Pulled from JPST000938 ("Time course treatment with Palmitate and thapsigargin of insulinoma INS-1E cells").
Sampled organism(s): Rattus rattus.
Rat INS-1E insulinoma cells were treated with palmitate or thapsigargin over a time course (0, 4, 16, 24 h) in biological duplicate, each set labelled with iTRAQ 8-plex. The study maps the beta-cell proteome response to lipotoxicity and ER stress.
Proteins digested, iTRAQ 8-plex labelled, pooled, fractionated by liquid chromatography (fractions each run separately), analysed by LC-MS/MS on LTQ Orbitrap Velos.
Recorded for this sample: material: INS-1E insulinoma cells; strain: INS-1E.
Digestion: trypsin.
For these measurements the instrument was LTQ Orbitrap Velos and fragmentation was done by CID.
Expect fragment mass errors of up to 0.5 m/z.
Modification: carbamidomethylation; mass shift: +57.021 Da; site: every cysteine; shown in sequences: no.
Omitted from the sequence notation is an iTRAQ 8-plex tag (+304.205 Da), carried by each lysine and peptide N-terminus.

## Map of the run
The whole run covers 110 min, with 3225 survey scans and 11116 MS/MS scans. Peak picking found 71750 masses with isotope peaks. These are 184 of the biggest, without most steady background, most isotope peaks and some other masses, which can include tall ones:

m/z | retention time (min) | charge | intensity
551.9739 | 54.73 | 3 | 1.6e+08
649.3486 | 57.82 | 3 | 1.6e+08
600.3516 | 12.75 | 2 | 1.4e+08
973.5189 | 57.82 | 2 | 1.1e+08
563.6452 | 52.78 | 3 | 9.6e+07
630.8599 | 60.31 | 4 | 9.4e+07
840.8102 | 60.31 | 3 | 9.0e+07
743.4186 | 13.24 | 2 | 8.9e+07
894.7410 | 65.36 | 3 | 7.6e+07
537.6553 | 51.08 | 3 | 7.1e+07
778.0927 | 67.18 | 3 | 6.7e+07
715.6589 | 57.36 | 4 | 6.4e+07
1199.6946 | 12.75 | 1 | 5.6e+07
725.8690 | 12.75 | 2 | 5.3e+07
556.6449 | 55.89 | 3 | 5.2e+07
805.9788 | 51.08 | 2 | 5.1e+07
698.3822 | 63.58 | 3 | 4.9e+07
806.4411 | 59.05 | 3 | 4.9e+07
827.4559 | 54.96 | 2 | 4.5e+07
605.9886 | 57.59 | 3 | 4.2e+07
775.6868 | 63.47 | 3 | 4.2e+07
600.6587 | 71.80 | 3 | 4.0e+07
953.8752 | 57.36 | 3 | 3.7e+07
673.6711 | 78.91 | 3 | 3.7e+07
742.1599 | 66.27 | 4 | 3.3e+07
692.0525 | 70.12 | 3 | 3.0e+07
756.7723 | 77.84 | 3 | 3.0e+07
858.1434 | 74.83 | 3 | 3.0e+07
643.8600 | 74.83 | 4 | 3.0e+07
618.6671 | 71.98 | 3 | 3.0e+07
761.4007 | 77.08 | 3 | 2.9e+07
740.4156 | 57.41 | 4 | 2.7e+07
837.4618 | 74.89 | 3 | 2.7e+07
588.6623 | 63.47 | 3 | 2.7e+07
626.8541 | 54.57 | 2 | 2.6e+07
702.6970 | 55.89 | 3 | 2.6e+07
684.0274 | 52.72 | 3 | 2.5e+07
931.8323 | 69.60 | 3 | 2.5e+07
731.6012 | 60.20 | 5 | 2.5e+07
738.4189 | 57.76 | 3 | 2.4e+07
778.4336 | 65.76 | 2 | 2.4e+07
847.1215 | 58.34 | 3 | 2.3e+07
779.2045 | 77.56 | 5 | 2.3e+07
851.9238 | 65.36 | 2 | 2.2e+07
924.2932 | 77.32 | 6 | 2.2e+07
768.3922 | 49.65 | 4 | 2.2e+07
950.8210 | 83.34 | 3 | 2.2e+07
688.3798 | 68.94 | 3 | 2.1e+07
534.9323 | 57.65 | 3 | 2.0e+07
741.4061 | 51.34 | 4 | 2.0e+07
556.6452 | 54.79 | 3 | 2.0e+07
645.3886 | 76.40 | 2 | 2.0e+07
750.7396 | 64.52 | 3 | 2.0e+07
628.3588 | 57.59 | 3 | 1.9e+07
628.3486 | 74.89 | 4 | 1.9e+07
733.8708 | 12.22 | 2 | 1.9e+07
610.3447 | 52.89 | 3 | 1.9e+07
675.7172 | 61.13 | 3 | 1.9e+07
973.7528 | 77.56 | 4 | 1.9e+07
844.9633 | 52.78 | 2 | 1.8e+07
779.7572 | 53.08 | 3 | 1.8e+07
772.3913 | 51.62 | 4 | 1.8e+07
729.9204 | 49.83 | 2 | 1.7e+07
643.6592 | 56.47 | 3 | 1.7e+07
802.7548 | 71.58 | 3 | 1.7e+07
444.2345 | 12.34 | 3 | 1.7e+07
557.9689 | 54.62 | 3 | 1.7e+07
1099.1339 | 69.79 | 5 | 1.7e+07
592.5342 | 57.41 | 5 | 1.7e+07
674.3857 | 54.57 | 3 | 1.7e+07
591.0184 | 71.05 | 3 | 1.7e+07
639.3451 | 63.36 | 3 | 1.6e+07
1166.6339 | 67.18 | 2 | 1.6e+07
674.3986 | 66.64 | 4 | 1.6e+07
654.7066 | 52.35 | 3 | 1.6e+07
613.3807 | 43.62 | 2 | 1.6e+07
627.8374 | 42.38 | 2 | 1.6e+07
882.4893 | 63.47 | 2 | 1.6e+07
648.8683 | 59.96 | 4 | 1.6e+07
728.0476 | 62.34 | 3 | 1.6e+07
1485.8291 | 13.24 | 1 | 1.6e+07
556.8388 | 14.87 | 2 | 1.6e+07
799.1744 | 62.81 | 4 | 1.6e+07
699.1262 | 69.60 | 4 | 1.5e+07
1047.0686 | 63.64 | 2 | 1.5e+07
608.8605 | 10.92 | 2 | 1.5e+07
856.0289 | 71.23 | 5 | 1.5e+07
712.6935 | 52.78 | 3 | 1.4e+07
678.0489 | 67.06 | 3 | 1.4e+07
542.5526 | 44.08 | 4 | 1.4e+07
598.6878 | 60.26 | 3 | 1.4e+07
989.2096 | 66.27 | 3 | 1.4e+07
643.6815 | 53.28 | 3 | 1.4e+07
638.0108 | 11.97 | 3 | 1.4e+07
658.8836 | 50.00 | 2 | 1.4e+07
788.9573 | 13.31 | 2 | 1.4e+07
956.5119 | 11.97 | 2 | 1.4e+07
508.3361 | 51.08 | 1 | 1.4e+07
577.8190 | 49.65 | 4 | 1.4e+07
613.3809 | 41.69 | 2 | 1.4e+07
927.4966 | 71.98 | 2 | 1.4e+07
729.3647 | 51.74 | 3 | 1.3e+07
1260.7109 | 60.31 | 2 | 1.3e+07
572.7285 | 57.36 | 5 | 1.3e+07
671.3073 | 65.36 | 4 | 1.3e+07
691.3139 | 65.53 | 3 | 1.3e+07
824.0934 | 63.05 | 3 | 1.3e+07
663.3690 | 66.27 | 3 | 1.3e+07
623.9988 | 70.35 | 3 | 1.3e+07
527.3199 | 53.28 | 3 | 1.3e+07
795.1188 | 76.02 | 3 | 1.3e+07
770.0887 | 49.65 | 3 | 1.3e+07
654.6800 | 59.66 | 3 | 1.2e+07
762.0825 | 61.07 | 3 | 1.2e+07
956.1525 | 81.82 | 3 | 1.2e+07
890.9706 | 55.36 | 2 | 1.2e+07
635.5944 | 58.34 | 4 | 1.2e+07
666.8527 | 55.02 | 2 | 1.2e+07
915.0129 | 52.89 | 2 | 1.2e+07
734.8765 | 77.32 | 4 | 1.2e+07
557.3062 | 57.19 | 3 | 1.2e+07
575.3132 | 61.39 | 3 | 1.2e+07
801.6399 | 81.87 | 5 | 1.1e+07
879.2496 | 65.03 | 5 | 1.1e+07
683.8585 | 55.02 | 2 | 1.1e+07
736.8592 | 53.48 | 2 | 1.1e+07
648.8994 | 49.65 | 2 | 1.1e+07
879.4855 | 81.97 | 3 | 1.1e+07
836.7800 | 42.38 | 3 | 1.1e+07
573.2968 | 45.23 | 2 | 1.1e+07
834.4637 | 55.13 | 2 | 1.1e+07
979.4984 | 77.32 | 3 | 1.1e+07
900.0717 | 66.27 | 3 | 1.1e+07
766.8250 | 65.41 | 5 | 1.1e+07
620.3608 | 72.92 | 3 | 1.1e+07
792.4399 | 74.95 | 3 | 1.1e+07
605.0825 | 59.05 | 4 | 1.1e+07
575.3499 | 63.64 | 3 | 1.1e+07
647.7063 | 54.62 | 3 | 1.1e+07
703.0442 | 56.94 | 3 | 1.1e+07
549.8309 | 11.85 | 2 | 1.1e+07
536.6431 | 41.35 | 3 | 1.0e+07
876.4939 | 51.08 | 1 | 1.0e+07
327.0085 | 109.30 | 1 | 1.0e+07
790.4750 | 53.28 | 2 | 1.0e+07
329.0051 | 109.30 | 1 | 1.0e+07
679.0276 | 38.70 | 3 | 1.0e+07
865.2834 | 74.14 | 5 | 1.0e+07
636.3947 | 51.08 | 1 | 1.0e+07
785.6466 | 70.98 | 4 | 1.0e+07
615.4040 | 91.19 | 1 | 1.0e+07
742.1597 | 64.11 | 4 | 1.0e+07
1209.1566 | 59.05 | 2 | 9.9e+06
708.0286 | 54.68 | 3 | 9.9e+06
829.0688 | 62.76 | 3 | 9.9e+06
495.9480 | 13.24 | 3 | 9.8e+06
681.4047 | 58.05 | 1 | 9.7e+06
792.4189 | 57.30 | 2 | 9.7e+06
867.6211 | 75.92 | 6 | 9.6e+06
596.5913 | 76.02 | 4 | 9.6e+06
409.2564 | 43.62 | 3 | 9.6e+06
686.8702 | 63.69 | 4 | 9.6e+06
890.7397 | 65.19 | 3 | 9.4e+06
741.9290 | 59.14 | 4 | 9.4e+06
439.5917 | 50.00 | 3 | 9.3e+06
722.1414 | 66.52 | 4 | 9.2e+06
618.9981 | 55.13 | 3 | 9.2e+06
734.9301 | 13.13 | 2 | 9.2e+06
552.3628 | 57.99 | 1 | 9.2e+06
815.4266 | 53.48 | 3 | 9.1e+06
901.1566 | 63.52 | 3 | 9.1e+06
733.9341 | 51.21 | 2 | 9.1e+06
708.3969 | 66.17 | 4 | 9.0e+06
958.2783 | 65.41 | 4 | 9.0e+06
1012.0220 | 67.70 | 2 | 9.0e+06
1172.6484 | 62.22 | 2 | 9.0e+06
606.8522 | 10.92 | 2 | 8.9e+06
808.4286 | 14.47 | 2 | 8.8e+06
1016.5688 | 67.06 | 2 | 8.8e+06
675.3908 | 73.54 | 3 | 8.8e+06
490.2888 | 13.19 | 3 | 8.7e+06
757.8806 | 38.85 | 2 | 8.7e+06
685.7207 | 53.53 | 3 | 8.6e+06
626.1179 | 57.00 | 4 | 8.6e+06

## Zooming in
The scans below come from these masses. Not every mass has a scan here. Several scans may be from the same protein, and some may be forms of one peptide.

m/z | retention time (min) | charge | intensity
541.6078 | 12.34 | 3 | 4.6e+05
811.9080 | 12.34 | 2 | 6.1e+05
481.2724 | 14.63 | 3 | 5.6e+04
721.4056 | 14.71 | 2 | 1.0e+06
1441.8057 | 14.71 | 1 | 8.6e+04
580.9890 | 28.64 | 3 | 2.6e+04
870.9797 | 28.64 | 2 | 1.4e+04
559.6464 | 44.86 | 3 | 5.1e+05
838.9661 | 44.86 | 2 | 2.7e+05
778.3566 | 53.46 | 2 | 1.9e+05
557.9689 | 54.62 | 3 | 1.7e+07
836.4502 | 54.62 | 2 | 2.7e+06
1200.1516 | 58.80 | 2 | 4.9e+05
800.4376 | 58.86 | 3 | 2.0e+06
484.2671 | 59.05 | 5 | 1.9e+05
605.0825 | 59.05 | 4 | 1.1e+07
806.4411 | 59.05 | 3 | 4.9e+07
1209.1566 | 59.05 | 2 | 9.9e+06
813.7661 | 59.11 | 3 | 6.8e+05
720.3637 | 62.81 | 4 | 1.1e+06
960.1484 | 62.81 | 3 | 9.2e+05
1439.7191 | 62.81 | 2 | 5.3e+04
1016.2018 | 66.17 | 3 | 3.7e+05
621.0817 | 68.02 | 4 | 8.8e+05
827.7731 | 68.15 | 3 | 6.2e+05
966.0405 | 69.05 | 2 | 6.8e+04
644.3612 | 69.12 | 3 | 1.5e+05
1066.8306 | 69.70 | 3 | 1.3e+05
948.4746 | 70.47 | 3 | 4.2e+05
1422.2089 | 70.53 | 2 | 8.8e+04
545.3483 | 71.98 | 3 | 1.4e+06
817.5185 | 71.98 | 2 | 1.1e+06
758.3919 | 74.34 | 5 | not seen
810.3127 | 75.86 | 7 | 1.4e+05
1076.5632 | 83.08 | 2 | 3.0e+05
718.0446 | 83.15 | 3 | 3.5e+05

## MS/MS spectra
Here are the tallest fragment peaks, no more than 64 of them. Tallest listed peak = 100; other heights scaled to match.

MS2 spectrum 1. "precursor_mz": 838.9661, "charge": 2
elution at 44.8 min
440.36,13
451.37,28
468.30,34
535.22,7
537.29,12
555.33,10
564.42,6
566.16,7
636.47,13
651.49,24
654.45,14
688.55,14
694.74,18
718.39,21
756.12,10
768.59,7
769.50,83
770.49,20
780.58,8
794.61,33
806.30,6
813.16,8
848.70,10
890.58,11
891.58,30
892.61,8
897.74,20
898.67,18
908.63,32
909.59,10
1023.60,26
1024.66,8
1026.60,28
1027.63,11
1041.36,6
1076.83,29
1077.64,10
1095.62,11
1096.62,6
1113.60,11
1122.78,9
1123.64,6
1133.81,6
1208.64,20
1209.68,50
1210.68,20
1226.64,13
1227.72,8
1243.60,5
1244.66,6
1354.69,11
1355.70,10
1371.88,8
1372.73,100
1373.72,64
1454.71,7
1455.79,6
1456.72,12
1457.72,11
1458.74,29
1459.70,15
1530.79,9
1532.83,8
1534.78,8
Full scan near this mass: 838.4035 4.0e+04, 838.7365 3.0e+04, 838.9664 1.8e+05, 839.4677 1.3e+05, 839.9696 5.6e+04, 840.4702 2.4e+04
What each peak is: y1+ +K (451.37) | y2+ +L (564.42) | y3+ +S (651.49) | y4+ +E (780.58) | y5+ +Q (908.63) | y6+ +D (1023.60) | y7+ +V (1122.78) | y8+ +S (1209.68) | b1+ +Y (468.30) | b2+ +S (555.33) | b3+ +V (654.45) | b4+ +D (769.50) | b6+ +QE (1026.60) | b7+ +S (1113.60) | b8+ +L (1226.64) | y5-H2O+ (890.58) | y5-NH3+ (891.58) | b2-H2O+ (537.29) | b3-H2O+ (636.47) | b7-H2O+ (1095.62) | b8-H2O+ (1208.64) | a1+ (440.36) | b4+ M+1 (770.49) | y5-NH3+ M+1 (892.61) | y5+ M+1 (909.59) | y6+ M+1 (1024.66) | b6+ M+1 (1027.63) | y7+ M+1 (1123.64) | y8+ M+1 (1210.68) | b8+ M+1 (1227.72)
Top candidate: YSVDQESLK [very strong, 99%]

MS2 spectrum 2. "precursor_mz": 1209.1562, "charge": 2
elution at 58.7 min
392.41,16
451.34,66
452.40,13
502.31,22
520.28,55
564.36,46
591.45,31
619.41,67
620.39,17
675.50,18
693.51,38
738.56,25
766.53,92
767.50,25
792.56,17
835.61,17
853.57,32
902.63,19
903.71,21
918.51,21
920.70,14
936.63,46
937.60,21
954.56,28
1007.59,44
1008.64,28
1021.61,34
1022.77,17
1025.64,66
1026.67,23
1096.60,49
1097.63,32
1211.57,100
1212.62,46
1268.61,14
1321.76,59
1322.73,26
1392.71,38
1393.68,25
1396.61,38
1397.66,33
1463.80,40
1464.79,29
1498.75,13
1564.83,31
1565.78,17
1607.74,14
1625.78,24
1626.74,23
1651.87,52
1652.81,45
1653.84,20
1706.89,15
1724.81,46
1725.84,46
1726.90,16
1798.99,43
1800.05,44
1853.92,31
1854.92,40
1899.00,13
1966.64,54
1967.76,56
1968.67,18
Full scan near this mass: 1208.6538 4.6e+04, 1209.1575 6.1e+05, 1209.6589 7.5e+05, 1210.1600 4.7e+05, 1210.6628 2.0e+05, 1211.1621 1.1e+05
What each peak is: y1+ +K (451.34) | y2+ +I (564.36) | y3+ +E (693.51) | y4+ +V (792.56) | y5+ +Q (920.70) | y6+ +T (1021.61) | y9+ +DGQ (1321.76) | y10+ +A (1392.71) | y11+ +A (1463.80) | y12+ +T (1564.83) | y13+ +S (1651.87) | y14+ +F (1798.99) | b1+ +S (392.41) | b2+ +Q (520.28) | b3+ +V (619.41) | b4+ +F (766.53) | b5+ +S (853.57) | b6+ +T (954.56) | b7+ +A (1025.64) | b8+ +A (1096.60) | b9+ +D (1211.57) | b10+ +G (1268.61) | b11+ +Q (1396.61) | b13+ +TQ (1625.78) | b14+ +V (1724.81) | b15+ +E (1853.92) | y3-H2O+ (675.50) | y5-H2O+ (902.63) | b2-H2O+ (502.31) | b5-H2O+ (835.61) | b7-H2O+ (1007.59) | b13-H2O+ (1607.74) | b14-H2O+ (1706.89) | a3+ (591.45) | a4+ (738.56) | y1+ M+1 (452.40) | b3+ M+1 (620.39) | b4+ M+1 (767.50) | b7-H2O+ M+1 (1008.64) | y6+ M+1 (1022.77) | b7+ M+1 (1026.67) | b8+ M+1 (1097.63) | b9+ M+1 (1212.62) | y9+ M+1 (1322.73) | y10+ M+1 (1393.68) | b11+ M+1 (1397.66) | y11+ M+1 (1464.79) | y12+ M+1 (1565.78) | b13+ M+1 (1626.74) | y13+ M+1 (1652.81) | b14+ M+1 (1725.84) | y14+ M+1 (1800.05) | b15+ M+1 (1854.92)
Top candidate: SQVFSTAADGQTQVEIK [very strong, 99%]

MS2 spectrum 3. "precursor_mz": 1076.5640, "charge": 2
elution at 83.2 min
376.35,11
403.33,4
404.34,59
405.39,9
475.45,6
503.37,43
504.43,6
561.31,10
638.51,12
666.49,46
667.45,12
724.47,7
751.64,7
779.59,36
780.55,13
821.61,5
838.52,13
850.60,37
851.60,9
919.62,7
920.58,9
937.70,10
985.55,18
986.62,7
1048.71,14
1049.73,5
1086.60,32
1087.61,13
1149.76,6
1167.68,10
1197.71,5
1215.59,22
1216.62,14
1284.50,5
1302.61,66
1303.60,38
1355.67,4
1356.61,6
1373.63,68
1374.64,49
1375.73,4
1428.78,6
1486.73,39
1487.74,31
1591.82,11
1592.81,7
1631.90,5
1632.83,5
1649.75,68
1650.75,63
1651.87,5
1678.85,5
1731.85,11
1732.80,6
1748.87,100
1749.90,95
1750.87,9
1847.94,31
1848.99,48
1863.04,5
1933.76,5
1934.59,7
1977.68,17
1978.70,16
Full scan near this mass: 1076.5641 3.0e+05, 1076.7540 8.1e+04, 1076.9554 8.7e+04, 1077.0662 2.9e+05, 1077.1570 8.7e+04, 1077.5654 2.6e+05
What each peak is: y3+ +IDR (403.33) | y5+ +SA (561.31) | y6+ +Y (724.47) | y7+ +N (838.52) | y8+ +F (985.55) | y9+ +T (1086.60) | y10+ +E (1215.59) | y11+ +S (1302.61) | y12+ +A (1373.63) | y13+ +L (1486.73) | y14+ +Y (1649.75) | y15+ +V (1748.87) | b1+ +V (404.34) | b2+ +V (503.37) | b3+ +Y (666.49) | b4+ +L (779.59) | b5+ +A (850.60) | b6+ +S (937.70) | b8+ +ET (1167.68) | b10+ +FN (1428.78) | b11+ +Y (1591.82) | b12+ +S (1678.85) | b14+ +AI (1863.04) | y10-H2O+ (1197.71) | y11-H2O+ (1284.50) | y12-H2O+ (1355.67) | y12-NH3+ (1356.61) | y14-H2O+ (1631.90) | y14-NH3+ (1632.83) | b6-H2O+ (919.62) | b6-NH3+ (920.58) | b7-H2O+ (1048.71) | b8-H2O+ (1149.76) | a1+ (376.35) | a2+ (475.45) | a3+ (638.51) | a4+ (751.64) | y15-NH3+ or b13-H2O+ (1731.85) | b1+ M+1 (405.39) | b2+ M+1 (504.43) | b3+ M+1 (667.45) | b4+ M+1 (780.55) | b5+ M+1 (851.60) | y8+ M+1 (986.62) | b7-H2O+ M+1 (1049.73) | y9+ M+1 (1087.61) | y10+ M+1 (1216.62) | y11+ M+1 (1303.60) | y12+ M+1 (1374.64) | y13+ M+1 (1487.74) | b11+ M+1 (1592.81) | y14+ M+1 (1650.75)
Top candidate: VVYLASETFNYSAIDR [very strong, 99%]

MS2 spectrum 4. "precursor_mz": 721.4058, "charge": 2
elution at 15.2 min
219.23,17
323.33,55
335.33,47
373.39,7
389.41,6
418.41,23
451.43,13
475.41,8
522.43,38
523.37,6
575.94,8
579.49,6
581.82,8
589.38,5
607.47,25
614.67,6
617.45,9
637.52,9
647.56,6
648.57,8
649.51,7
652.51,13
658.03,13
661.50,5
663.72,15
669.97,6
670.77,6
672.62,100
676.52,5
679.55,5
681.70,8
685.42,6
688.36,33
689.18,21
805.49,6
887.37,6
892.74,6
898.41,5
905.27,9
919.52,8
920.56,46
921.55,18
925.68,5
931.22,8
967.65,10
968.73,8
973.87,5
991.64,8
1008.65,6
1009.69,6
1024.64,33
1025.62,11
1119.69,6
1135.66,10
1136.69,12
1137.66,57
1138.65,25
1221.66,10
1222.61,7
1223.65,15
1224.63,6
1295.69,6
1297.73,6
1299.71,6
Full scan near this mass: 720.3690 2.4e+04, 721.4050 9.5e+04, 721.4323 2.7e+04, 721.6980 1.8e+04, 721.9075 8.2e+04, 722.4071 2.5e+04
What each peak is: y1+ +K (451.43) | y2+ +A (522.43) | y3+ +D (637.52) | y7+ (967.65) | y8+ +G (1024.64) | b1+ +L (418.41) | b2+ +G (475.41) | b4+ +GG (589.38) | b5+ +S (676.52) | b6+ +E (805.49) | b7+ +D (920.56) | b8+ +A (991.64) | a5+ (648.57) | y2+ M+1 (523.37) | b7+ M+1 (921.55) | y8+ M+1 (1025.62)
Top candidate: LGGGSEDAK [very strong, 99%]

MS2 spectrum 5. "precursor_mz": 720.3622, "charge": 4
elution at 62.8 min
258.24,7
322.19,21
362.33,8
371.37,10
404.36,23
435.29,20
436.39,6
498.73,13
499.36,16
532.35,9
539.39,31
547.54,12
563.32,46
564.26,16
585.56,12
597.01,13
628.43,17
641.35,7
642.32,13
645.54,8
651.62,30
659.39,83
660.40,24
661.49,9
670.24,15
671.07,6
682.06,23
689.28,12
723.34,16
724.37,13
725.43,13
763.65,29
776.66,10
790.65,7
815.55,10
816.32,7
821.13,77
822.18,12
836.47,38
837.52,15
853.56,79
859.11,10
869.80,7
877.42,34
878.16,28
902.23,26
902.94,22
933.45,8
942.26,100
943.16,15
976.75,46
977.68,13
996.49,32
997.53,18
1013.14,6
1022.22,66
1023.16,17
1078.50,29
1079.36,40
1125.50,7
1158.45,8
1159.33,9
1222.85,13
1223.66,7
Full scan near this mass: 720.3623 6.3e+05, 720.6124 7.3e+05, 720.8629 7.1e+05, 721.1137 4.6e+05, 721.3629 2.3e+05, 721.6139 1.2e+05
What each peak is: y2+ +M[Oxidation]R (322.19) | y3+ +I (435.29) | y4+ +Q (563.32) | y5+ +C (723.34) | y5++ (362.33) | y6+ +L (836.47) | y7+ +C (996.49) | y7++ (498.73) | y8+ +E (1125.50) | b1+ +V (404.36) | b2+ +Q (532.35) | b3+ +L (645.54) | b4++ +K (539.39) | b5++ +D (597.01) | b8++ +M[Oxidation]GE (763.65) | b9++ +D (821.13) | b10++ +L (877.42) | b11++ +E (942.26) | b12++ +C (1022.22) | b13++ +L (1078.50) | b15++ +CQ (1222.85) | b3-NH3+ (628.43) | b12-H2O++ (1013.14) | y3+ M+1 (436.39) | y4+ M+1 (564.26) | y6+ M+1 (837.52) | y7+ M+1 (997.53)
Top candidate: VQLKDM[Oxidation]GEDLECLCQIM[Oxidation]R [very strong, 99%]

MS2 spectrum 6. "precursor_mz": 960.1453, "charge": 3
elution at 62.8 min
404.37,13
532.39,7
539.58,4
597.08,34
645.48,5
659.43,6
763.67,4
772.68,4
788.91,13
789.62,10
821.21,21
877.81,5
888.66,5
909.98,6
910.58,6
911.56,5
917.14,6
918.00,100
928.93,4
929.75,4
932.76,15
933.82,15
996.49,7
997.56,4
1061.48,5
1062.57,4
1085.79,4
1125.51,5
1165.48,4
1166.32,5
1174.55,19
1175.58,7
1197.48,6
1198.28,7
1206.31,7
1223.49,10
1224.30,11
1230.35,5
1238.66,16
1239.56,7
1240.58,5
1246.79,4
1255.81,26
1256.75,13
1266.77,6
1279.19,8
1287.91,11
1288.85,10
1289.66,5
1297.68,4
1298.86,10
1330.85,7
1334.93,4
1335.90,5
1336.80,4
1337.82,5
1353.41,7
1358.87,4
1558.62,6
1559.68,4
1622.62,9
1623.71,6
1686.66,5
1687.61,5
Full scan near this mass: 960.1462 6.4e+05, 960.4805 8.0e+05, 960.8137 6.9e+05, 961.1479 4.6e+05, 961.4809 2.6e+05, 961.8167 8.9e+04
Same neutral mass as scan 5, at another charge and at about the same time. The peaks in common include that scan's b3+, b4++, b5++, b8++, b9++, b10++, y7+ and y8+.
What each peak is: y7+ (996.49) | y8+ +E (1125.51) | y9+ +L (1238.66) | y13+ (1686.66) | y16++ +LKD (1174.55) | b1+ +V (404.37) | b2+ +Q (532.39) | b3+ +L (645.48) | b4++ +K (539.58) | b5++ +D (597.08) | b8++ +M[Oxidation]GE (763.67) | b9++ +D (821.21) | b10++ +L (877.81) | b16++ (1279.19) | y7+ M+1 (997.56) | y9+ M+1 (1239.56) | y13+ M+1 (1687.61)
Top candidate: VQLKDM[Oxidation]GEDLECLCQIM[Oxidation]R [very strong, 99%]

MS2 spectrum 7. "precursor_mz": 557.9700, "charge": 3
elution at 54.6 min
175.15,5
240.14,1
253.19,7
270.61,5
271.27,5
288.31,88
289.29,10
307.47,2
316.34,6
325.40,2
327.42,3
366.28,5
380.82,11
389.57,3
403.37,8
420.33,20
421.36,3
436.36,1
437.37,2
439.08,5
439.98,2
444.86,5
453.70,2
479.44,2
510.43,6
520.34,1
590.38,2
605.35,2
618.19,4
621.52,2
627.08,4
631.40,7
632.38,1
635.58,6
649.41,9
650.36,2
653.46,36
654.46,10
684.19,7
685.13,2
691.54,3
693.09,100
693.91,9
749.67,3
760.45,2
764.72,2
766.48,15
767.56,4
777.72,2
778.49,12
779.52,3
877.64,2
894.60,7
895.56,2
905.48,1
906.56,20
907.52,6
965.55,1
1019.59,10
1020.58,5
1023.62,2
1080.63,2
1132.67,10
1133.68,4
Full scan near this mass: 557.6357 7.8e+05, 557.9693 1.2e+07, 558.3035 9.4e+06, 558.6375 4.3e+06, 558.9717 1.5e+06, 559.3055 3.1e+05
What each peak is: y1+ +R (175.15) | y2+ +I (288.31) | y3+ +D (403.37) | y5+ +LH (653.46) | y5++ (327.42) | y6+ +I (766.48) | y7+ +Q (894.60) | y8+ +E (1023.62) | b1+ +D (420.33) | b3+ +QT (649.41) | b4+ +E (778.49) | b5+ +Q (906.56) | b6+ +I (1019.59) | b6++ (510.43) | b7+ +L (1132.67) | b9++ +HD (693.09) | b10++ +I (749.67) | b3-H2O+ (631.40) | b5-H2O++ (444.86) | b1+ M+1 (421.36) | b3-H2O+ M+1 (632.38) | b3+ M+1 (650.36) | y5+ M+1 (654.46) | y6+ M+1 (767.56) | b4+ M+1 (779.52) | y7+ M+1 (895.56) | b5+ M+1 (907.52) | b6+ M+1 (1020.58) | b7+ M+1 (1133.68)
Top candidate: DQTEQILHDIR [very strong, 99%]

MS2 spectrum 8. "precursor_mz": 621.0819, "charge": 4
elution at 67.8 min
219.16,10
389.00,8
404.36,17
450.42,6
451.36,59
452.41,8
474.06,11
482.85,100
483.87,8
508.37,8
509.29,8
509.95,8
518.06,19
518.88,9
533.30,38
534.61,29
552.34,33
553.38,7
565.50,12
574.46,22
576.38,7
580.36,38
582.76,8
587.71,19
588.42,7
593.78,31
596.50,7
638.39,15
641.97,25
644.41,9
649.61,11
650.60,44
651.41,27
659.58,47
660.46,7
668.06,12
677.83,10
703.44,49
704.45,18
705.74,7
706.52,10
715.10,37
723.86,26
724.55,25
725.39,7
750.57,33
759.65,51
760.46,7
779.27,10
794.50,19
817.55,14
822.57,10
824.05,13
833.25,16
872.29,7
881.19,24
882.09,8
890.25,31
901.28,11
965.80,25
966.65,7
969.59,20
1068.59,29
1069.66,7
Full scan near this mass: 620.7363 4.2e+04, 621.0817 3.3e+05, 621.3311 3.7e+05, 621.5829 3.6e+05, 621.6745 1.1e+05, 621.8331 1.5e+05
What each peak is: y1+ +K (451.36) | y2+ +T (552.34) | y9++ (659.58) | y10++ +E (723.86) | y11++ +A (759.65) | y12++ +M[Oxidation] (833.25) | y13++ +N (890.25) | y13+++ (593.78) | b1+ +V (404.36) | b2+ +E (533.30) | b4+ +AV (703.44) | b5+ +N (817.55) | b8++ +M[Oxidation]AE (582.76) | b10++ +GI (668.06) | b11++ +I (724.55) | b14++ +HDT (901.28) | b15++ +E (965.80) | y12-H2O++ (824.05) | a3+ (576.38) | b6++ or y10+++ (482.85) | y15+++ or y9-H2O++ (650.60) | y1+ M+1 (452.41) | y2+ M+1 (553.38) | b4+ M+1 (704.45)
Top candidate: VEAVNM[Oxidation]AEGIIHDTETK [very strong, 99%]

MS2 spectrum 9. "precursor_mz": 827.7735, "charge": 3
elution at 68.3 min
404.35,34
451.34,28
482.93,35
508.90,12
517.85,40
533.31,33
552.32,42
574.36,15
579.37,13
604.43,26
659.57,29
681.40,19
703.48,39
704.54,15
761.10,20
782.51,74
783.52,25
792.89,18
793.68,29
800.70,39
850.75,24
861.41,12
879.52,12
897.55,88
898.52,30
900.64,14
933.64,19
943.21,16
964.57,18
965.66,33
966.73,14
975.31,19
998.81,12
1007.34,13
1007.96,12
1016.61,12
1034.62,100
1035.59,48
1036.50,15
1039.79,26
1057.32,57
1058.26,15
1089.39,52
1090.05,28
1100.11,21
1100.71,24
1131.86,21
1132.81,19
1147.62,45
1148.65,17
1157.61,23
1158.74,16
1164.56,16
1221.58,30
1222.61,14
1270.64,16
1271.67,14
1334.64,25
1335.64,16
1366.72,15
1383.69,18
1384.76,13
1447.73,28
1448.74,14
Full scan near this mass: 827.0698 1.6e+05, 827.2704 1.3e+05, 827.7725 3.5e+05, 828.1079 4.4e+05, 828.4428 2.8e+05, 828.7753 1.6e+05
Same neutral mass as scan 8, in a different charge state. Recurring here: scan 8's b1+, b2+, b4+, b15++, y1+, y2+ and y9++.
What each peak is: y1+ +K (451.34) | y2+ +T (552.32) | y3+ +E (681.40) | y4+ +T (782.51) | y5+ +D (897.55) | y6+ +H (1034.62) | y6++ (517.85) | y7+ +I (1147.62) | y9++ +GI (659.57) | y15++ (975.31) | y16++ +E (1039.79) | b1+ +V (404.35) | b2+ +E (533.31) | b3+ +A (604.43) | b4+ +V (703.48) | b6+ +NM[Oxidation] (964.57) | b8+ +AE (1164.56) | b9+ +G (1221.58) | b10+ +I (1334.64) | b11+ +I (1447.73) | b12++ +H (792.89) | b13++ +D (850.75) | b15++ +TE (965.66) | y5-H2O+ (879.52) | y10+++ or b6++ (482.93) | b4+ M+1 (704.54) | y4+ M+1 (783.52) | y5+ M+1 (898.52) | y7+ M+1 (1148.65) | b9+ M+1 (1222.61) | b10+ M+1 (1335.64) | b11+ M+1 (1448.74)
Top candidate: VEAVNM[Oxidation]AEGIIHDTETK [very strong, 99%]

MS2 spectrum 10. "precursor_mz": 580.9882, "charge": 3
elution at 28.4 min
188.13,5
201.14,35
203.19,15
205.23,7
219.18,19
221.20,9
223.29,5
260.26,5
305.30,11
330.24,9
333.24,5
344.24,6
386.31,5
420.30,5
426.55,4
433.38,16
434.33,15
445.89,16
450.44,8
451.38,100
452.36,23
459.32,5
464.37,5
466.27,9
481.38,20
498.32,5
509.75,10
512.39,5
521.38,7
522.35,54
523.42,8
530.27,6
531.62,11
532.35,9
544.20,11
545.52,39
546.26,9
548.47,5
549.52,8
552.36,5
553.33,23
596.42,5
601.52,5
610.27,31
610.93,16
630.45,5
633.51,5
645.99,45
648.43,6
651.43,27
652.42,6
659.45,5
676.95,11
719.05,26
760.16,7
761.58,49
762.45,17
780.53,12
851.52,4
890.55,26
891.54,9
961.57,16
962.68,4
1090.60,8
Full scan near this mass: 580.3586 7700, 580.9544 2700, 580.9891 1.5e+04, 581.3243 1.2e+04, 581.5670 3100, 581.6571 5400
What each peak is: y1+ +K (451.38) | y2+ +A (522.35) | y3+ +E (651.43) | y4+ +E (780.53) | y5+ +A (851.52) | y5++ (426.55) | b1+ +Q (433.38) | b3+ +QS (648.43) | b4+ +L (761.58) | b5+ +E (890.55) | b5++ (445.89) | b6+ +A (961.57) | b6++ (481.38) | b7+ +E (1090.60) | b7++ (545.52) | b8++ +E (610.27) | b9++ +A (645.99) | y3-H2O+ (633.51) | b3-H2O+ (630.45) | b8-H2O++ (601.52) | y1+ M+1 (452.36) | y2+ M+1 (523.42) | y3+ M+1 (652.42) | b5+ M+1 (891.54) | b6+ M+1 (962.68)
Top candidate: QQSLEAEEAK [very strong, 99%]

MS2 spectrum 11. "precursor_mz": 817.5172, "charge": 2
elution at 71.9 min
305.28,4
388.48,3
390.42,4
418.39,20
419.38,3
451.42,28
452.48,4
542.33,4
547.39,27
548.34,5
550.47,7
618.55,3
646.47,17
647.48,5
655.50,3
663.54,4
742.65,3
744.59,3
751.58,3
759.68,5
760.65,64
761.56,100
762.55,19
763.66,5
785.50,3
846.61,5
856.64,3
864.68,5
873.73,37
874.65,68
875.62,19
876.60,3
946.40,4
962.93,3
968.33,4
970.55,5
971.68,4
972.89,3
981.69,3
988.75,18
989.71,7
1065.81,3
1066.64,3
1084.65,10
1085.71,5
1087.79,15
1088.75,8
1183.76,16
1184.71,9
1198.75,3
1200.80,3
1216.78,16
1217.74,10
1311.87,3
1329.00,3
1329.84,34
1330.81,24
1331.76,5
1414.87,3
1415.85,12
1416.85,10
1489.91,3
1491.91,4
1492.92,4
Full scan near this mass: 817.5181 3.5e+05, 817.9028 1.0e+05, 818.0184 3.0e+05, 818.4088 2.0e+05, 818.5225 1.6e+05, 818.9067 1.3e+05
What each peak is: y1+ +K (451.42) | y2+ +V (550.47) | y3+ +L (663.54) | y4+ +P (760.65) | y5+ +I (873.73) | y6+ +D (988.75) | y7+ +V (1087.79) | y8+ +E (1216.78) | b1+ +L (418.39) | b2+ +E (547.39) | b3+ +V (646.47) | b4+ +D (761.56) | b5+ +I (874.65) | b7+ +PL (1084.65) | b8+ +V (1183.76) | y4-H2O+ (742.65) | y8-H2O+ (1198.75) | a1+ (390.42) | a3+ (618.55) | a5+ (846.61) | b1+ M+1 (419.38) | y1+ M+1 (452.48) | b2+ M+1 (548.34) | b3+ M+1 (647.48) | b4+ M+1 (762.55) | b5+ M+1 (875.62) | y6+ M+1 (989.71) | b7+ M+1 (1085.71) | y7+ M+1 (1088.75) | b8+ M+1 (1184.71) | y8+ M+1 (1217.74)
Top candidate: LEVDIPLVK [very strong, 99%]

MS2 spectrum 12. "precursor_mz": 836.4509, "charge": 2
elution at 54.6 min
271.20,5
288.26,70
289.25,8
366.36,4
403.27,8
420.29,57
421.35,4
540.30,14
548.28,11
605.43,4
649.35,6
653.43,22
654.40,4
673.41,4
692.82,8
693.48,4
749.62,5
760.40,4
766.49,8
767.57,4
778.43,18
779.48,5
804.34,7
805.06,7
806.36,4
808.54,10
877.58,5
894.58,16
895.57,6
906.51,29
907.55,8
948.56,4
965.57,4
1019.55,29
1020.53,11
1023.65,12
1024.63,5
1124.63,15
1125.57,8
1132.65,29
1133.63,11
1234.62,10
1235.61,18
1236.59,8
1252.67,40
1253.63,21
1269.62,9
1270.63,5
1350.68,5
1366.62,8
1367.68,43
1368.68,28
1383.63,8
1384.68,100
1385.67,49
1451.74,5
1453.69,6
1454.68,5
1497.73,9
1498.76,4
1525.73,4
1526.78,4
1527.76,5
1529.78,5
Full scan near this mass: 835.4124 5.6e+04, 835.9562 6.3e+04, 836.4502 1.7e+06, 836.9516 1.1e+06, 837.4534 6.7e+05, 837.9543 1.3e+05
Same neutral mass as scan 7, at another charge and at about the same time. Shared peaks include scan 7's b7+, b9++, y2+, y3+, y5+, y6+, y7+ and y8+.
What each peak is: y2+ +IR (288.26) | y3+ +D (403.27) | y4+ +H (540.30) | y5+ +L (653.43) | y6+ +I (766.49) | y7+ +Q (894.58) | y8+ +E (1023.65) | y9+ +T (1124.63) | y10+ +Q (1252.67) | b1+ +D (420.29) | b2+ +Q (548.28) | b3+ +T (649.35) | b4+ +E (778.43) | b5+ +Q (906.51) | b6+ +I (1019.55) | b7+ +L (1132.65) | b8+ +H (1269.62) | b9+ +D (1384.68) | b9++ (692.82) | b10+ +I (1497.73) | y2-NH3+ (271.20) | y7-NH3+ (877.58) | y10-H2O+ (1234.62) | y10-NH3+ (1235.61) | b4-H2O+ (760.40) | b9-H2O+ (1366.62) | b9-NH3+ (1367.68) | b1+ M+1 (421.35) | y5+ M+1 (654.40) | y6+ M+1 (767.57) | b4+ M+1 (779.48) | y7+ M+1 (895.57) | b5+ M+1 (907.55) | b6+ M+1 (1020.53) | y8+ M+1 (1024.63) | y9+ M+1 (1125.57) | b7+ M+1 (1133.63) | y10-NH3+ M+1 (1236.59) | y10+ M+1 (1253.63) | b8+ M+1 (1270.63) | b9-NH3+ M+1 (1368.68) | b9+ M+1 (1385.67) | b10+ M+1 (1498.76)
Top candidate: DQTEQILHDIR [very strong, 99%]

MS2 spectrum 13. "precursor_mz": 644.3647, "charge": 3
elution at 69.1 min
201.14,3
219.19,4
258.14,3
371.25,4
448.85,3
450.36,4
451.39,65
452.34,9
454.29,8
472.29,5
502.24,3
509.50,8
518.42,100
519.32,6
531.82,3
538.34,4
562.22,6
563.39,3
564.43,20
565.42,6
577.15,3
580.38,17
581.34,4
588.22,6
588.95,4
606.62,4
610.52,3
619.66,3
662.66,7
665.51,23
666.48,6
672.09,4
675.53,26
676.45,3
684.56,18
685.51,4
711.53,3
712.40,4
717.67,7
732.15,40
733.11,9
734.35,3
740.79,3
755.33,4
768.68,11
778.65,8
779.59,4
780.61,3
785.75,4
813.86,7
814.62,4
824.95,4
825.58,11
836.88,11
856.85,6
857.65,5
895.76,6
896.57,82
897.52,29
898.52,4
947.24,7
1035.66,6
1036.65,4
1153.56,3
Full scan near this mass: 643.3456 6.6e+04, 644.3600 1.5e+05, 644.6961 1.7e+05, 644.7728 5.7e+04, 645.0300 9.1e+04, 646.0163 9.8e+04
What each peak is: y1+ +K (451.39) | y2+ +L (564.43) | y3+ +T (665.51) | y4+ +I (778.65) | y6+ +PC (1035.66) | y6++ (518.42) | y8++ +LA (610.52) | b3+ +YED (712.40) | b4+ +L (825.58) | b5+ +A (896.57) | b5++ (448.85) | b7+ +PC (1153.56) | b9++ +IT (684.56) | y6-H2O++ (509.50) | b2-NH3+ (580.38) | b9-H2O++ (675.53) | b10-H2O++ or y10++ (732.15) | y1+ M+1 (452.34) | y2+ M+1 (565.42) | b2-NH3+ M+1 (581.34) | y3+ M+1 (666.48) | y4+ M+1 (779.59) | b5+ M+1 (897.52) | y6+ M+1 (1036.65)
Top candidate: YEDLAPCITLK [very strong, 99%]

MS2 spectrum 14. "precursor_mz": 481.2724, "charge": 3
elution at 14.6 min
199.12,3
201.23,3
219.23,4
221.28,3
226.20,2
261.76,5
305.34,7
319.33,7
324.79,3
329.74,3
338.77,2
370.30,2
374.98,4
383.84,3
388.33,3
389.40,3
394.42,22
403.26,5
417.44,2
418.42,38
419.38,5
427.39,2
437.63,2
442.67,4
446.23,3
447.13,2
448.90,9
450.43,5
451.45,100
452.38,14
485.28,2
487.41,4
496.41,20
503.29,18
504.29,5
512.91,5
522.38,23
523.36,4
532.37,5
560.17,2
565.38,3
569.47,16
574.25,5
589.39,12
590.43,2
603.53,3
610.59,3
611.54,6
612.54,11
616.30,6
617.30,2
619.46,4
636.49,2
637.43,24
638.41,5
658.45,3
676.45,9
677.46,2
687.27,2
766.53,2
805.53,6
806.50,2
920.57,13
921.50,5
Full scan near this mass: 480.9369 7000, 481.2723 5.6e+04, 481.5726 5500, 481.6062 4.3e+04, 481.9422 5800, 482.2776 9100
Same neutral mass as scan 4, in a different charge state. Recurring here: scan 4's b1+, b4+, b5+, b6+, b7+, y1+, y2+ and y3+.
What each peak is: y1+ +K (451.45) | y2+ +A (522.38) | y3+ +D (637.43) | y4+ +E (766.53) | y4++ (383.84) | y5++ +S (427.39) | y8++ +GGG (512.91) | b1+ +L (418.42) | b3+ +GG (532.37) | b4+ +G (589.39) | b5+ +S (676.45) | b5++ (338.77) | b6+ +E (805.53) | b6++ (403.26) | b7+ +D (920.57) | b8++ +A (496.41) | y3-H2O+ (619.46) | b5-H2O+ (658.45) | b6-H2O++ (394.42) | b1+ M+1 (419.38) | y1+ M+1 (452.38) | y2+ M+1 (523.36) | b4+ M+1 (590.43) | y3+ M+1 (638.41) | b5+ M+1 (677.46) | b6+ M+1 (806.50) | b7+ M+1 (921.50)
Top candidate: LGGGSEDAK [very strong, 99%]

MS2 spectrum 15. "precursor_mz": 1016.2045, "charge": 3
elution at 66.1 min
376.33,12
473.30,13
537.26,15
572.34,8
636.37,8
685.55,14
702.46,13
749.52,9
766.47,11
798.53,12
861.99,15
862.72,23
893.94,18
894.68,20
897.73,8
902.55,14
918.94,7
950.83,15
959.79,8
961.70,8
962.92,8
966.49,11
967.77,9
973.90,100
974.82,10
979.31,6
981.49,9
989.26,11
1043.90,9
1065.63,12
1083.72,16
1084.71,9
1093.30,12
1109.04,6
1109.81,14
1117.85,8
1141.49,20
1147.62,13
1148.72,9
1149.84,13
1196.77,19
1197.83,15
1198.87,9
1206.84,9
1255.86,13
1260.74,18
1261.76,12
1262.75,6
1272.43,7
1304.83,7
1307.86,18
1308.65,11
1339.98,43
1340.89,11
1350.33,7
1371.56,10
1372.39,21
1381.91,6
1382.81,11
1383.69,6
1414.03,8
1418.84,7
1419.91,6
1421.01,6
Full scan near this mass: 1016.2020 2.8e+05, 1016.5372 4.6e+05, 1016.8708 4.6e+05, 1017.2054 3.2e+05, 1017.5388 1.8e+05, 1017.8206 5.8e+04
What each peak is: y5+ (537.26) | y6+ +V (636.37) | y7+ +L (749.52) | y9+ +VI (961.70) | y11+ +GE (1147.62) | y12+ +I (1260.74) | b1+ +A (376.33) | b4+ +M[Oxidation]QD (766.47) | b6+ +AE (966.49) | b7+ +V (1065.63) | b11++ (893.94) | b12++ +I (950.83) | b13++ +G (979.31) | b15++ +EV (1093.30) | b16++ +I (1149.84) | b18++ +LV (1255.86) | y11+ M+1 (1148.72) | y12+ M+1 (1261.76)
Top candidate: AM[Oxidation]QDAEVSKSDIGEVILVGGM[Oxidation]TR [very strong, 99%]

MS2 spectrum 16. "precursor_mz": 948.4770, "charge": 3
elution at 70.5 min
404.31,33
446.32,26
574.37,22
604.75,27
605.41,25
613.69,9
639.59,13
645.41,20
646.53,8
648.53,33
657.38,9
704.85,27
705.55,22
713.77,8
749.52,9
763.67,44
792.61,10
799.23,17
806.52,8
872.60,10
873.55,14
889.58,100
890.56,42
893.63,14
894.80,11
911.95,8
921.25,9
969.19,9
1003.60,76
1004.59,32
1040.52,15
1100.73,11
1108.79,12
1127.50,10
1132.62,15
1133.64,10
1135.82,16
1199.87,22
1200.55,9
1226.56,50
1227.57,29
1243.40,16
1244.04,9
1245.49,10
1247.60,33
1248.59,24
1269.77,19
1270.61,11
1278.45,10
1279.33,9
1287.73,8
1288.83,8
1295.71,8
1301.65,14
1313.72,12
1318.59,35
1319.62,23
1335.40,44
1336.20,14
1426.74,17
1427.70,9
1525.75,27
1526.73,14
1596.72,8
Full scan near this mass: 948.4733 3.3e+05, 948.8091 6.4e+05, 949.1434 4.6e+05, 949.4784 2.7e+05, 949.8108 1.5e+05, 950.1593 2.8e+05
What each peak is: y4+ (446.32) | y5+ +Q (574.37) | y6+ +A (645.41) | y7+ +F (792.61) | y8+ +P (889.58) | y9+ +N (1003.60) | y10+ +E (1132.62) | y11+ +D (1247.60) | y12+ +A (1318.59) | b1+ +V (404.31) | b3+ +SN (605.41) | b5+ +SG (749.52) | b6+ +G (806.52) | b8+ +SM[Oxidation] (1040.52) | b9+ +S (1127.50) | b10+ +V (1226.56) | b11+ +S (1313.72) | b12+ +L (1426.74) | b12++ (713.77) | b13+ +V (1525.75) | b13++ (763.67) | b14+ +A (1596.72) | b14++ (799.23) | b16++ +DE (921.25) | b20++ (1135.82) | b21++ +Q (1199.87) | b22++ +S (1243.40) | b24++ +AL (1335.40) | y12-NH3+ (1301.65) | b11-H2O+ (1295.71) | b12-H2O++ (704.85) | b16-H2O++ (911.95) | b17-H2O++ (969.19) | b23-H2O++ (1269.77) | b7+ or y17-H2O++ (893.63) | y6+ M+1 (646.53) | y8+ M+1 (890.56) | y9+ M+1 (1004.59) | y10+ M+1 (1133.64) | b10+ M+1 (1227.57) | y11+ M+1 (1248.59) | y12+ M+1 (1319.62) | b12+ M+1 (1427.70) | b13+ M+1 (1526.73)
Top candidate: VSNSGGSM[Oxidation]SVSLVADENPFAQSALR [very strong, 99%]

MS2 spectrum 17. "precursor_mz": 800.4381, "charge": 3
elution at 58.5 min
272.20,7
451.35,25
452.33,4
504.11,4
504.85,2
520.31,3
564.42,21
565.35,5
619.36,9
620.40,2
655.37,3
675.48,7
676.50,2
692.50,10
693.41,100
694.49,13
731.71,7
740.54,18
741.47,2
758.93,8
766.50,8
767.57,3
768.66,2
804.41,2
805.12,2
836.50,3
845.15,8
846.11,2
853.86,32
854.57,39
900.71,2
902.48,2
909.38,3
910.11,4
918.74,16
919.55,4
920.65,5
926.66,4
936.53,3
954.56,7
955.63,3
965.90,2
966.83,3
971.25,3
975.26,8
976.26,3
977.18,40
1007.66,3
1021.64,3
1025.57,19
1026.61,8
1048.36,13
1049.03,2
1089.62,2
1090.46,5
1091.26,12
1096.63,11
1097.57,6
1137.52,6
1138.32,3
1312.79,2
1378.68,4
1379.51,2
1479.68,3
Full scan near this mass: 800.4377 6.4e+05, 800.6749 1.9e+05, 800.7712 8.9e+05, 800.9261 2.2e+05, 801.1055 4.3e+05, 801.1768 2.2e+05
Compared with scan 2, this peptide measures about 18.01 Da lighter. Recurring here: scan 2's b6+, b7+, b8+, y1+, y2+, y3+, y5+ and y6+. Moved by the same mass: that scan's b11+ to 1378.68.
What each peak is: y1+ +K (451.35) | y2+ +I (564.42) | y3+ +E (693.41) | y5+ +QV (920.65) | y6+ +T (1021.64) | b2+ +SQ (520.31) | b3+ +V (619.36) | b4+ +F (766.50) | b6+ +ST (954.56) | b7+ +A (1025.57) | b8+ +A (1096.63) | b11+ +D[Dehydrated]GQ (1378.68) | b12+ +T (1479.68) | b12++ (740.54) | b13++ +Q (804.41) | b14++ +V (853.86) | b15++ +E (918.74) | b16++ +I (975.26) | y3-H2O+ (675.48) | b5-NH3+ (836.50) | b6-H2O+ (936.53) | b7-H2O+ (1007.66) | y1+ M+1 (452.33) | y2+ M+1 (565.35) | b3+ M+1 (620.40) | y3+ M+1 (694.49) | b4+ M+1 (767.57) | b6+ M+1 (955.63) | b7+ M+1 (1026.61) | b8+ M+1 (1097.57) | b11+ M+1 (1379.51)
Top candidate: SQVFSTAAD[Dehydrated]GQTQVEIK [moderate, 75%] or SQVFSTAADGQT[Dehydrated]QVEIK [very weak, 5%]

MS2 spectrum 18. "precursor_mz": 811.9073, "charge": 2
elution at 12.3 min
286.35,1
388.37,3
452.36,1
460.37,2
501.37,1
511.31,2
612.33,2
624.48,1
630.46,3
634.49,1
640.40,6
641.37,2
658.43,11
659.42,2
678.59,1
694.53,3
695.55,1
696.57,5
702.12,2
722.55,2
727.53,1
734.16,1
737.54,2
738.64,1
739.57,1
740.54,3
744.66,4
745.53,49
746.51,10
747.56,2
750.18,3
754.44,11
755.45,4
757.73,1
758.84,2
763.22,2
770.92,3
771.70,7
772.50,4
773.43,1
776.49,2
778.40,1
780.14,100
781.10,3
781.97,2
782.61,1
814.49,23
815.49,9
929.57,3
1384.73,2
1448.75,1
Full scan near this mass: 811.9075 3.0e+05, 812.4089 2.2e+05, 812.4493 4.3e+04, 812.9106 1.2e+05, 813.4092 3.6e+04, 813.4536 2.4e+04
What each peak is: y3+ +RER (460.37) | y6+ +PQE (814.49) | y7+ +D (929.57) | b3+ +M[Oxidation]LE (694.53) | b3+ M+1 (695.55) | y6+ M+1 (815.49)
Top candidate: M[Oxidation]LEDPQERER [strong, 90%]

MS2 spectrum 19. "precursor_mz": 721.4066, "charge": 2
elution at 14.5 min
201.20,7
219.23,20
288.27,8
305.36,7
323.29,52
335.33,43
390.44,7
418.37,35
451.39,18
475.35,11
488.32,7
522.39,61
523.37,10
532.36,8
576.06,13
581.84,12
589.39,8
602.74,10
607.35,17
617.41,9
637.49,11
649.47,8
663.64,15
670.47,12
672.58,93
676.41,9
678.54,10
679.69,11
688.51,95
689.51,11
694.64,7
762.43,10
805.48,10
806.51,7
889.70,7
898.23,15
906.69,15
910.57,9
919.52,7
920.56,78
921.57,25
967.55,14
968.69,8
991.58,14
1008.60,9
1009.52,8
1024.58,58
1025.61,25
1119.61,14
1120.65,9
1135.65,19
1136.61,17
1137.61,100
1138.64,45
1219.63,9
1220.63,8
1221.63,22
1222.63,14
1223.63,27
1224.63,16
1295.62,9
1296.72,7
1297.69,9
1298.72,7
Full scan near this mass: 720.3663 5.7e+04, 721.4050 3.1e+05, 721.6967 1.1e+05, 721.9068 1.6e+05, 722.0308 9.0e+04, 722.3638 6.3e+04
The same precursor as scan 4. Recurring here: that scan's b6+, b7+, b8+, y1+, y2+, y3+, y7+ and y8+.
What each peak is: y1+ +K (451.39) | y2+ +A (522.39) | y3+ +D (637.49) | y6+ +GSE (910.57) | y7+ +G (967.55) | y8+ +G (1024.58) | b1+ +L (418.37) | b2+ +G (475.35) | b3+ +G (532.36) | b4+ +G (589.39) | b5+ +S (676.41) | b6+ +E (805.48) | b7+ +D (920.56) | b8+ +A (991.58) | a1+ (390.44) | y2+ M+1 (523.37) | b7+ M+1 (921.57) | y7+ M+1 (968.69) | y8+ M+1 (1025.61)
Top candidate: LGGGSEDAK [very strong, 99%]

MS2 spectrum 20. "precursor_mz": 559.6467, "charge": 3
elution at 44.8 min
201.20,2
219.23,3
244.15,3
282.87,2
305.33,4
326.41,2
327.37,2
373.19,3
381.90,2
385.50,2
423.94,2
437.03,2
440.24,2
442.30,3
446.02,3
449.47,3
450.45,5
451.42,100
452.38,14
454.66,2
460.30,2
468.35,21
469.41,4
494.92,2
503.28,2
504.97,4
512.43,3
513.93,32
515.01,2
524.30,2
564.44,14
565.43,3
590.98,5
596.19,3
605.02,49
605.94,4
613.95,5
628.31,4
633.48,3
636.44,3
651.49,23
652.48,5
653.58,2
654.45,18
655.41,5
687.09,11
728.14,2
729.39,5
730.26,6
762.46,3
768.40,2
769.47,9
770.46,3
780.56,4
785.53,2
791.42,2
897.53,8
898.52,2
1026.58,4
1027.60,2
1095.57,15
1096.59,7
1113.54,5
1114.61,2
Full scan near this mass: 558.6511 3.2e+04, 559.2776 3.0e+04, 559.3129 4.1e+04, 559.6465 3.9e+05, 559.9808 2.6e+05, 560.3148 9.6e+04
Same neutral mass as scan 1, in a different charge state and at about the same time. Recurring here: that scan's b3+, b4+, b6+, b7+, y1+, y2+, y3+ and y4+.
What each peak is: y1+ +K (451.42) | y2+ +L (564.44) | y2++ (282.87) | y3+ +S (651.49) | y3++ (326.41) | y4+ +E (780.56) | y6++ +DQ (512.43) | b1+ +Y (468.35) | b3+ +SV (654.45) | b4+ +D (769.47) | b5+ +Q (897.53) | b5++ (449.47) | b6+ +E (1026.58) | b6++ (513.93) | b7+ +S (1113.54) | b8++ +L (613.95) | y3-H2O+ (633.48) | b3-H2O+ (636.44) | b7-H2O+ (1095.57) | b8-H2O++ (605.02) | y1+ M+1 (452.38) | b1+ M+1 (469.41) | y2+ M+1 (565.43) | y3+ M+1 (652.48) | b3+ M+1 (655.41) | b4+ M+1 (770.46) | b5+ M+1 (898.52) | b6+ M+1 (1027.60) | b7+ M+1 (1114.61)
Top candidate: YSVDQESLK [very strong, 99%]

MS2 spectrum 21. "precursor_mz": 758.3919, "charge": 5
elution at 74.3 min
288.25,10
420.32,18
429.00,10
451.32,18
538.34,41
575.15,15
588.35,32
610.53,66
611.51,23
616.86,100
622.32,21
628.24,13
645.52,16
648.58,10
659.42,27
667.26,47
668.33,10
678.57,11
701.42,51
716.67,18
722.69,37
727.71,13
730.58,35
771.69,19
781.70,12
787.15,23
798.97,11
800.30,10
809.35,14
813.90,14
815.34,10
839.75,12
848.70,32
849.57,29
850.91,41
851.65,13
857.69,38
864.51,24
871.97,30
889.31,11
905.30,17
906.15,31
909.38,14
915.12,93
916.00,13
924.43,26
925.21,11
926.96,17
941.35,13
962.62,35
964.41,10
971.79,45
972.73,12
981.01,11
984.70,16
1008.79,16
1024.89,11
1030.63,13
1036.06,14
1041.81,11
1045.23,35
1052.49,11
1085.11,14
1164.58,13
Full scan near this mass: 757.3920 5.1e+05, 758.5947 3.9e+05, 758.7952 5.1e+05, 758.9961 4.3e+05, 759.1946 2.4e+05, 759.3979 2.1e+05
What each peak is: nothing assigned
Top candidate: no confident match

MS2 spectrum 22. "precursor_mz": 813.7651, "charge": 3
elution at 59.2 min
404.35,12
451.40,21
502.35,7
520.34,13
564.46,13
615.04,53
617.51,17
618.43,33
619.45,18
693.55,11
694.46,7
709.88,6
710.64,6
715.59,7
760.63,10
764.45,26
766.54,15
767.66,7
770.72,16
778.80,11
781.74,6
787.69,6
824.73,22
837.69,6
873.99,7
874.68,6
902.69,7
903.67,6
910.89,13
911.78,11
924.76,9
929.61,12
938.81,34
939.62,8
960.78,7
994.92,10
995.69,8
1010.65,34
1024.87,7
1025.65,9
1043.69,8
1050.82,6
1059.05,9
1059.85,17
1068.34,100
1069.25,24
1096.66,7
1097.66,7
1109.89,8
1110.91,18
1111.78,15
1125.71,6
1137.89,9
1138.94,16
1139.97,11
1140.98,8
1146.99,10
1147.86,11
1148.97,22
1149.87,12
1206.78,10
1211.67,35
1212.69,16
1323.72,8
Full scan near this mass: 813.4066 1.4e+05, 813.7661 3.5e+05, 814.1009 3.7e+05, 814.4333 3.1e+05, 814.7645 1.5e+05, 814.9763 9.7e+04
What each peak is: y1+ +K (451.40) | y2+ +I (564.46) | y3+ +E (693.55) | y8+ (1206.78) | y13++ (837.69) | y14++ +F (910.89) | y15++ +V (960.78) | y16++ +Q (1024.87) | b2+ +SQ (520.34) | b4+ +VF (766.54) | b7+ +STA (1025.65) | b8+ +A (1096.66) | b9++ +D[Cation:Na] (617.51) | b11++ +GQ (709.88) | b12++ +T (760.63) | b13++ +Q (824.73) | b14++ +V (873.99) | b15++ +E (938.81) | b16++ +I (994.92) | b2-H2O+ (502.35) | b15-H2O++ (929.61) | b4+ M+1 (767.66)
Top candidate: SQVFSTAADGQTQVEIK, carrying a sodium ion in place of a proton (+21.982 Da) at an undetermined site [weak, 40%]

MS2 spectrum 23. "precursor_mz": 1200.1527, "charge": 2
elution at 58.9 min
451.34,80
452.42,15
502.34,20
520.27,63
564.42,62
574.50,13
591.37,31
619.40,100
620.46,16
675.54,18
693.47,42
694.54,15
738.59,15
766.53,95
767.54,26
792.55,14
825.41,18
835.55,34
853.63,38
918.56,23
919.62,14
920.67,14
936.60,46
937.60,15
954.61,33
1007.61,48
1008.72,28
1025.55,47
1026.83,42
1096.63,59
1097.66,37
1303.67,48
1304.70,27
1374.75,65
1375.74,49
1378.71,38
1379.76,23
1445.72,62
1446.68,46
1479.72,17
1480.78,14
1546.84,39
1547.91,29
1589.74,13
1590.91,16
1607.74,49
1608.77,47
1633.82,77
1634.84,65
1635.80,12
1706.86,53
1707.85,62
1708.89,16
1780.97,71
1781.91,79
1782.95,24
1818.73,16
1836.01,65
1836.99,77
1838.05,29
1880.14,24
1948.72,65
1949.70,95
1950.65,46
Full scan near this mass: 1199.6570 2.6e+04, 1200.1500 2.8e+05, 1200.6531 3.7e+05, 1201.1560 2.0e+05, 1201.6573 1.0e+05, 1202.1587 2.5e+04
Compared with scan 2, the neutral mass is about 18.01 Da lighter. Shared peaks include that scan's b6+, b7+, b8+, y1+, y2+, y3+, y4+ and y5+. Shifted by that mass: scan 2's b11+ to 1378.71, b13+ to 1607.74, b14+ to 1706.86, b15+ to 1836.01, y9+ to 1303.67.
What each peak is: y1+ +K (451.34) | y2+ +I (564.42) | y3+ +E (693.47) | y4+ +V (792.55) | y5+ +Q (920.67) | y9+ (1303.67) | y10+ +A (1374.75) | y11+ +A (1445.72) | y12+ +T (1546.84) | y13+ +S (1633.82) | y14+ +F (1780.97) | y15+ +V (1880.14) | b2+ +SQ (520.27) | b3+ +V (619.40) | b4+ +F (766.53) | b6+ +ST (954.61) | b7+ +A (1025.55) | b8+ +A (1096.63) | b11+ +D[Dehydrated]GQ (1378.71) | b12+ +T (1479.72) | b13+ +Q (1607.74) | b14+ +V (1706.86) | b15+ +E (1836.01) | b2-H2O+ (502.34) | b5-H2O+ (835.55) | b6-H2O+ (936.60) | b7-H2O+ (1007.61) | b13-H2O+ (1589.74) | a3+ (591.37) | a4+ (738.59) | a5+ (825.41) | y1+ M+1 (452.42) | b3+ M+1 (620.46) | y3+ M+1 (694.54) | b4+ M+1 (767.54) | b6-H2O+ M+1 (937.60) | b7-H2O+ M+1 (1008.72) | b8+ M+1 (1097.66) | y9+ M+1 (1304.70) | y10+ M+1 (1375.74) | b11+ M+1 (1379.76) | y11+ M+1 (1446.68) | b12+ M+1 (1480.78) | y12+ M+1 (1547.91) | b13+ M+1 (1608.77) | y13+ M+1 (1634.84) | b14+ M+1 (1707.85) | y14+ M+1 (1781.91) | b15+ M+1 (1836.99)
Top candidate: SQVFSTAAD[Dehydrated]GQTQVEIK [moderate, 80%] or SQVFSTAADGQT[Dehydrated]QVEIK [very weak, 10%]

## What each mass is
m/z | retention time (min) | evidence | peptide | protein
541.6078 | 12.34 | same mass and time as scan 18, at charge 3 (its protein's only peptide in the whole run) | M[Oxidation]LEDPQERER | Ddx23 (rests on one peptide)
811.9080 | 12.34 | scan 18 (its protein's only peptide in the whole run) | M[Oxidation]LEDPQERER | Ddx23 (rests on one peptide)
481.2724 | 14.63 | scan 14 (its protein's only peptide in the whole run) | LGGGSEDAK | Akt1 (rests on one peptide)
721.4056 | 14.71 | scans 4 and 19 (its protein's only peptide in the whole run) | LGGGSEDAK | Akt1 (rests on one peptide)
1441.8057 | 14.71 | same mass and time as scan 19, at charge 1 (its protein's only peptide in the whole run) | LGGGSEDAK | Akt1 (rests on one peptide)
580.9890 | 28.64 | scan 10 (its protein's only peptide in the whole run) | QQSLEAEEAK | Dbn1 (rests on one peptide)
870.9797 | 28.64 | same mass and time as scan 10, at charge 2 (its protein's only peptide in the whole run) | QQSLEAEEAK | Dbn1 (rests on one peptide)
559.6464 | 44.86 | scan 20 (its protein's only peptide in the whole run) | YSVDQESLK | Nln (rests on one peptide)
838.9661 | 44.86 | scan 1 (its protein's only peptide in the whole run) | YSVDQESLK | Nln (rests on one peptide)
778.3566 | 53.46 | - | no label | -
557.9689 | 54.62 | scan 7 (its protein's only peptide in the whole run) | DQTEQILHDIR | Gart (rests on one peptide)
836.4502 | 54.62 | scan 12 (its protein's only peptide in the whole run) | DQTEQILHDIR | Gart (rests on one peptide)
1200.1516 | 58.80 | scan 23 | SQVFSTAAD[Dehydrated]GQTQVEIK (site uncertain) | Hspa9
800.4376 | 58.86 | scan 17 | SQVFSTAAD[Dehydrated]GQTQVEIK (uncertain) | Hspa9, if the peptide is right
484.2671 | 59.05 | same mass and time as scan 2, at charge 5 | SQVFSTAADGQTQVEIK | Hspa9
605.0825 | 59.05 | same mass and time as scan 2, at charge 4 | SQVFSTAADGQTQVEIK | Hspa9
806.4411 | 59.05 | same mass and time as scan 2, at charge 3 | SQVFSTAADGQTQVEIK | Hspa9
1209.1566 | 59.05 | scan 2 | SQVFSTAADGQTQVEIK | Hspa9
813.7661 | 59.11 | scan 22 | SQVFSTAADGQTQVEIK with a sodium ion in place of a proton (+21.982 Da); the site is not settled (only a guess) | Hspa9, if the peptide is right
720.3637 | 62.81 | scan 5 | VQLKDM[Oxidation]GEDLECLCQIM[Oxidation]R | Eif4g2
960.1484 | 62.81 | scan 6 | VQLKDM[Oxidation]GEDLECLCQIM[Oxidation]R | Eif4g2
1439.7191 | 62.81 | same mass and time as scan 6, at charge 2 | VQLKDM[Oxidation]GEDLECLCQIM[Oxidation]R | Eif4g2
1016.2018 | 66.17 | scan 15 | AM[Oxidation]QDAEVSKSDIGEVILVGGM[Oxidation]TR | Hspa9
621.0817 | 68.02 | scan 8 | VEAVNM[Oxidation]AEGIIHDTETK | Hspa9
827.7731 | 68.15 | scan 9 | VEAVNM[Oxidation]AEGIIHDTETK | Hspa9
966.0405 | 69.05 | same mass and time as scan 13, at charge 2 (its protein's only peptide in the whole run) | YEDLAPCITLK | Tpp2 (rests on one peptide)
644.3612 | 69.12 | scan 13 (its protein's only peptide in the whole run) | YEDLAPCITLK | Tpp2 (rests on one peptide)
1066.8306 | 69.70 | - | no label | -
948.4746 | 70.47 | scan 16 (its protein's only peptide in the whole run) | VSNSGGSM[Oxidation]SVSLVADENPFAQSALR | Gsn (rests on one peptide)
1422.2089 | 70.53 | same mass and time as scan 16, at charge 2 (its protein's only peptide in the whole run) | VSNSGGSM[Oxidation]SVSLVADENPFAQSALR | Gsn (rests on one peptide)
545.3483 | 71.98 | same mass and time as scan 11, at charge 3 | LEVDIPLVK | Eif4g2
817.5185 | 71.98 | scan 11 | LEVDIPLVK | Eif4g2
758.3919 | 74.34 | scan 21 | no label | -
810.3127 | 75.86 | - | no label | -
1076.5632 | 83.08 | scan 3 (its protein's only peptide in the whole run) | VVYLASETFNYSAIDR | Pi4k2a (rests on one peptide)
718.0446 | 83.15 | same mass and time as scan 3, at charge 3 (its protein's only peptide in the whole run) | VVYLASETFNYSAIDR | Pi4k2a (rests on one peptide)

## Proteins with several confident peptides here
- Scans 2, 8, 9, 15 and 23: 3 peptides of Stress-70 protein, mitochondrial (Hspa9, P48721, Rattus norvegicus). These scans cover residues 369-391, 469-485 and 579-595 of its 679 residues. Scans 17 and 22 may belong here too.
- Scans 5, 6 and 11: 2 peptides of Eukaryotic translation initiation factor 4 gamma 2 (Eif4g2, A0ABZ3NNC4, Rattus norvegicus). These scans cover residues 242-259 and 631-639 of its 906 residues.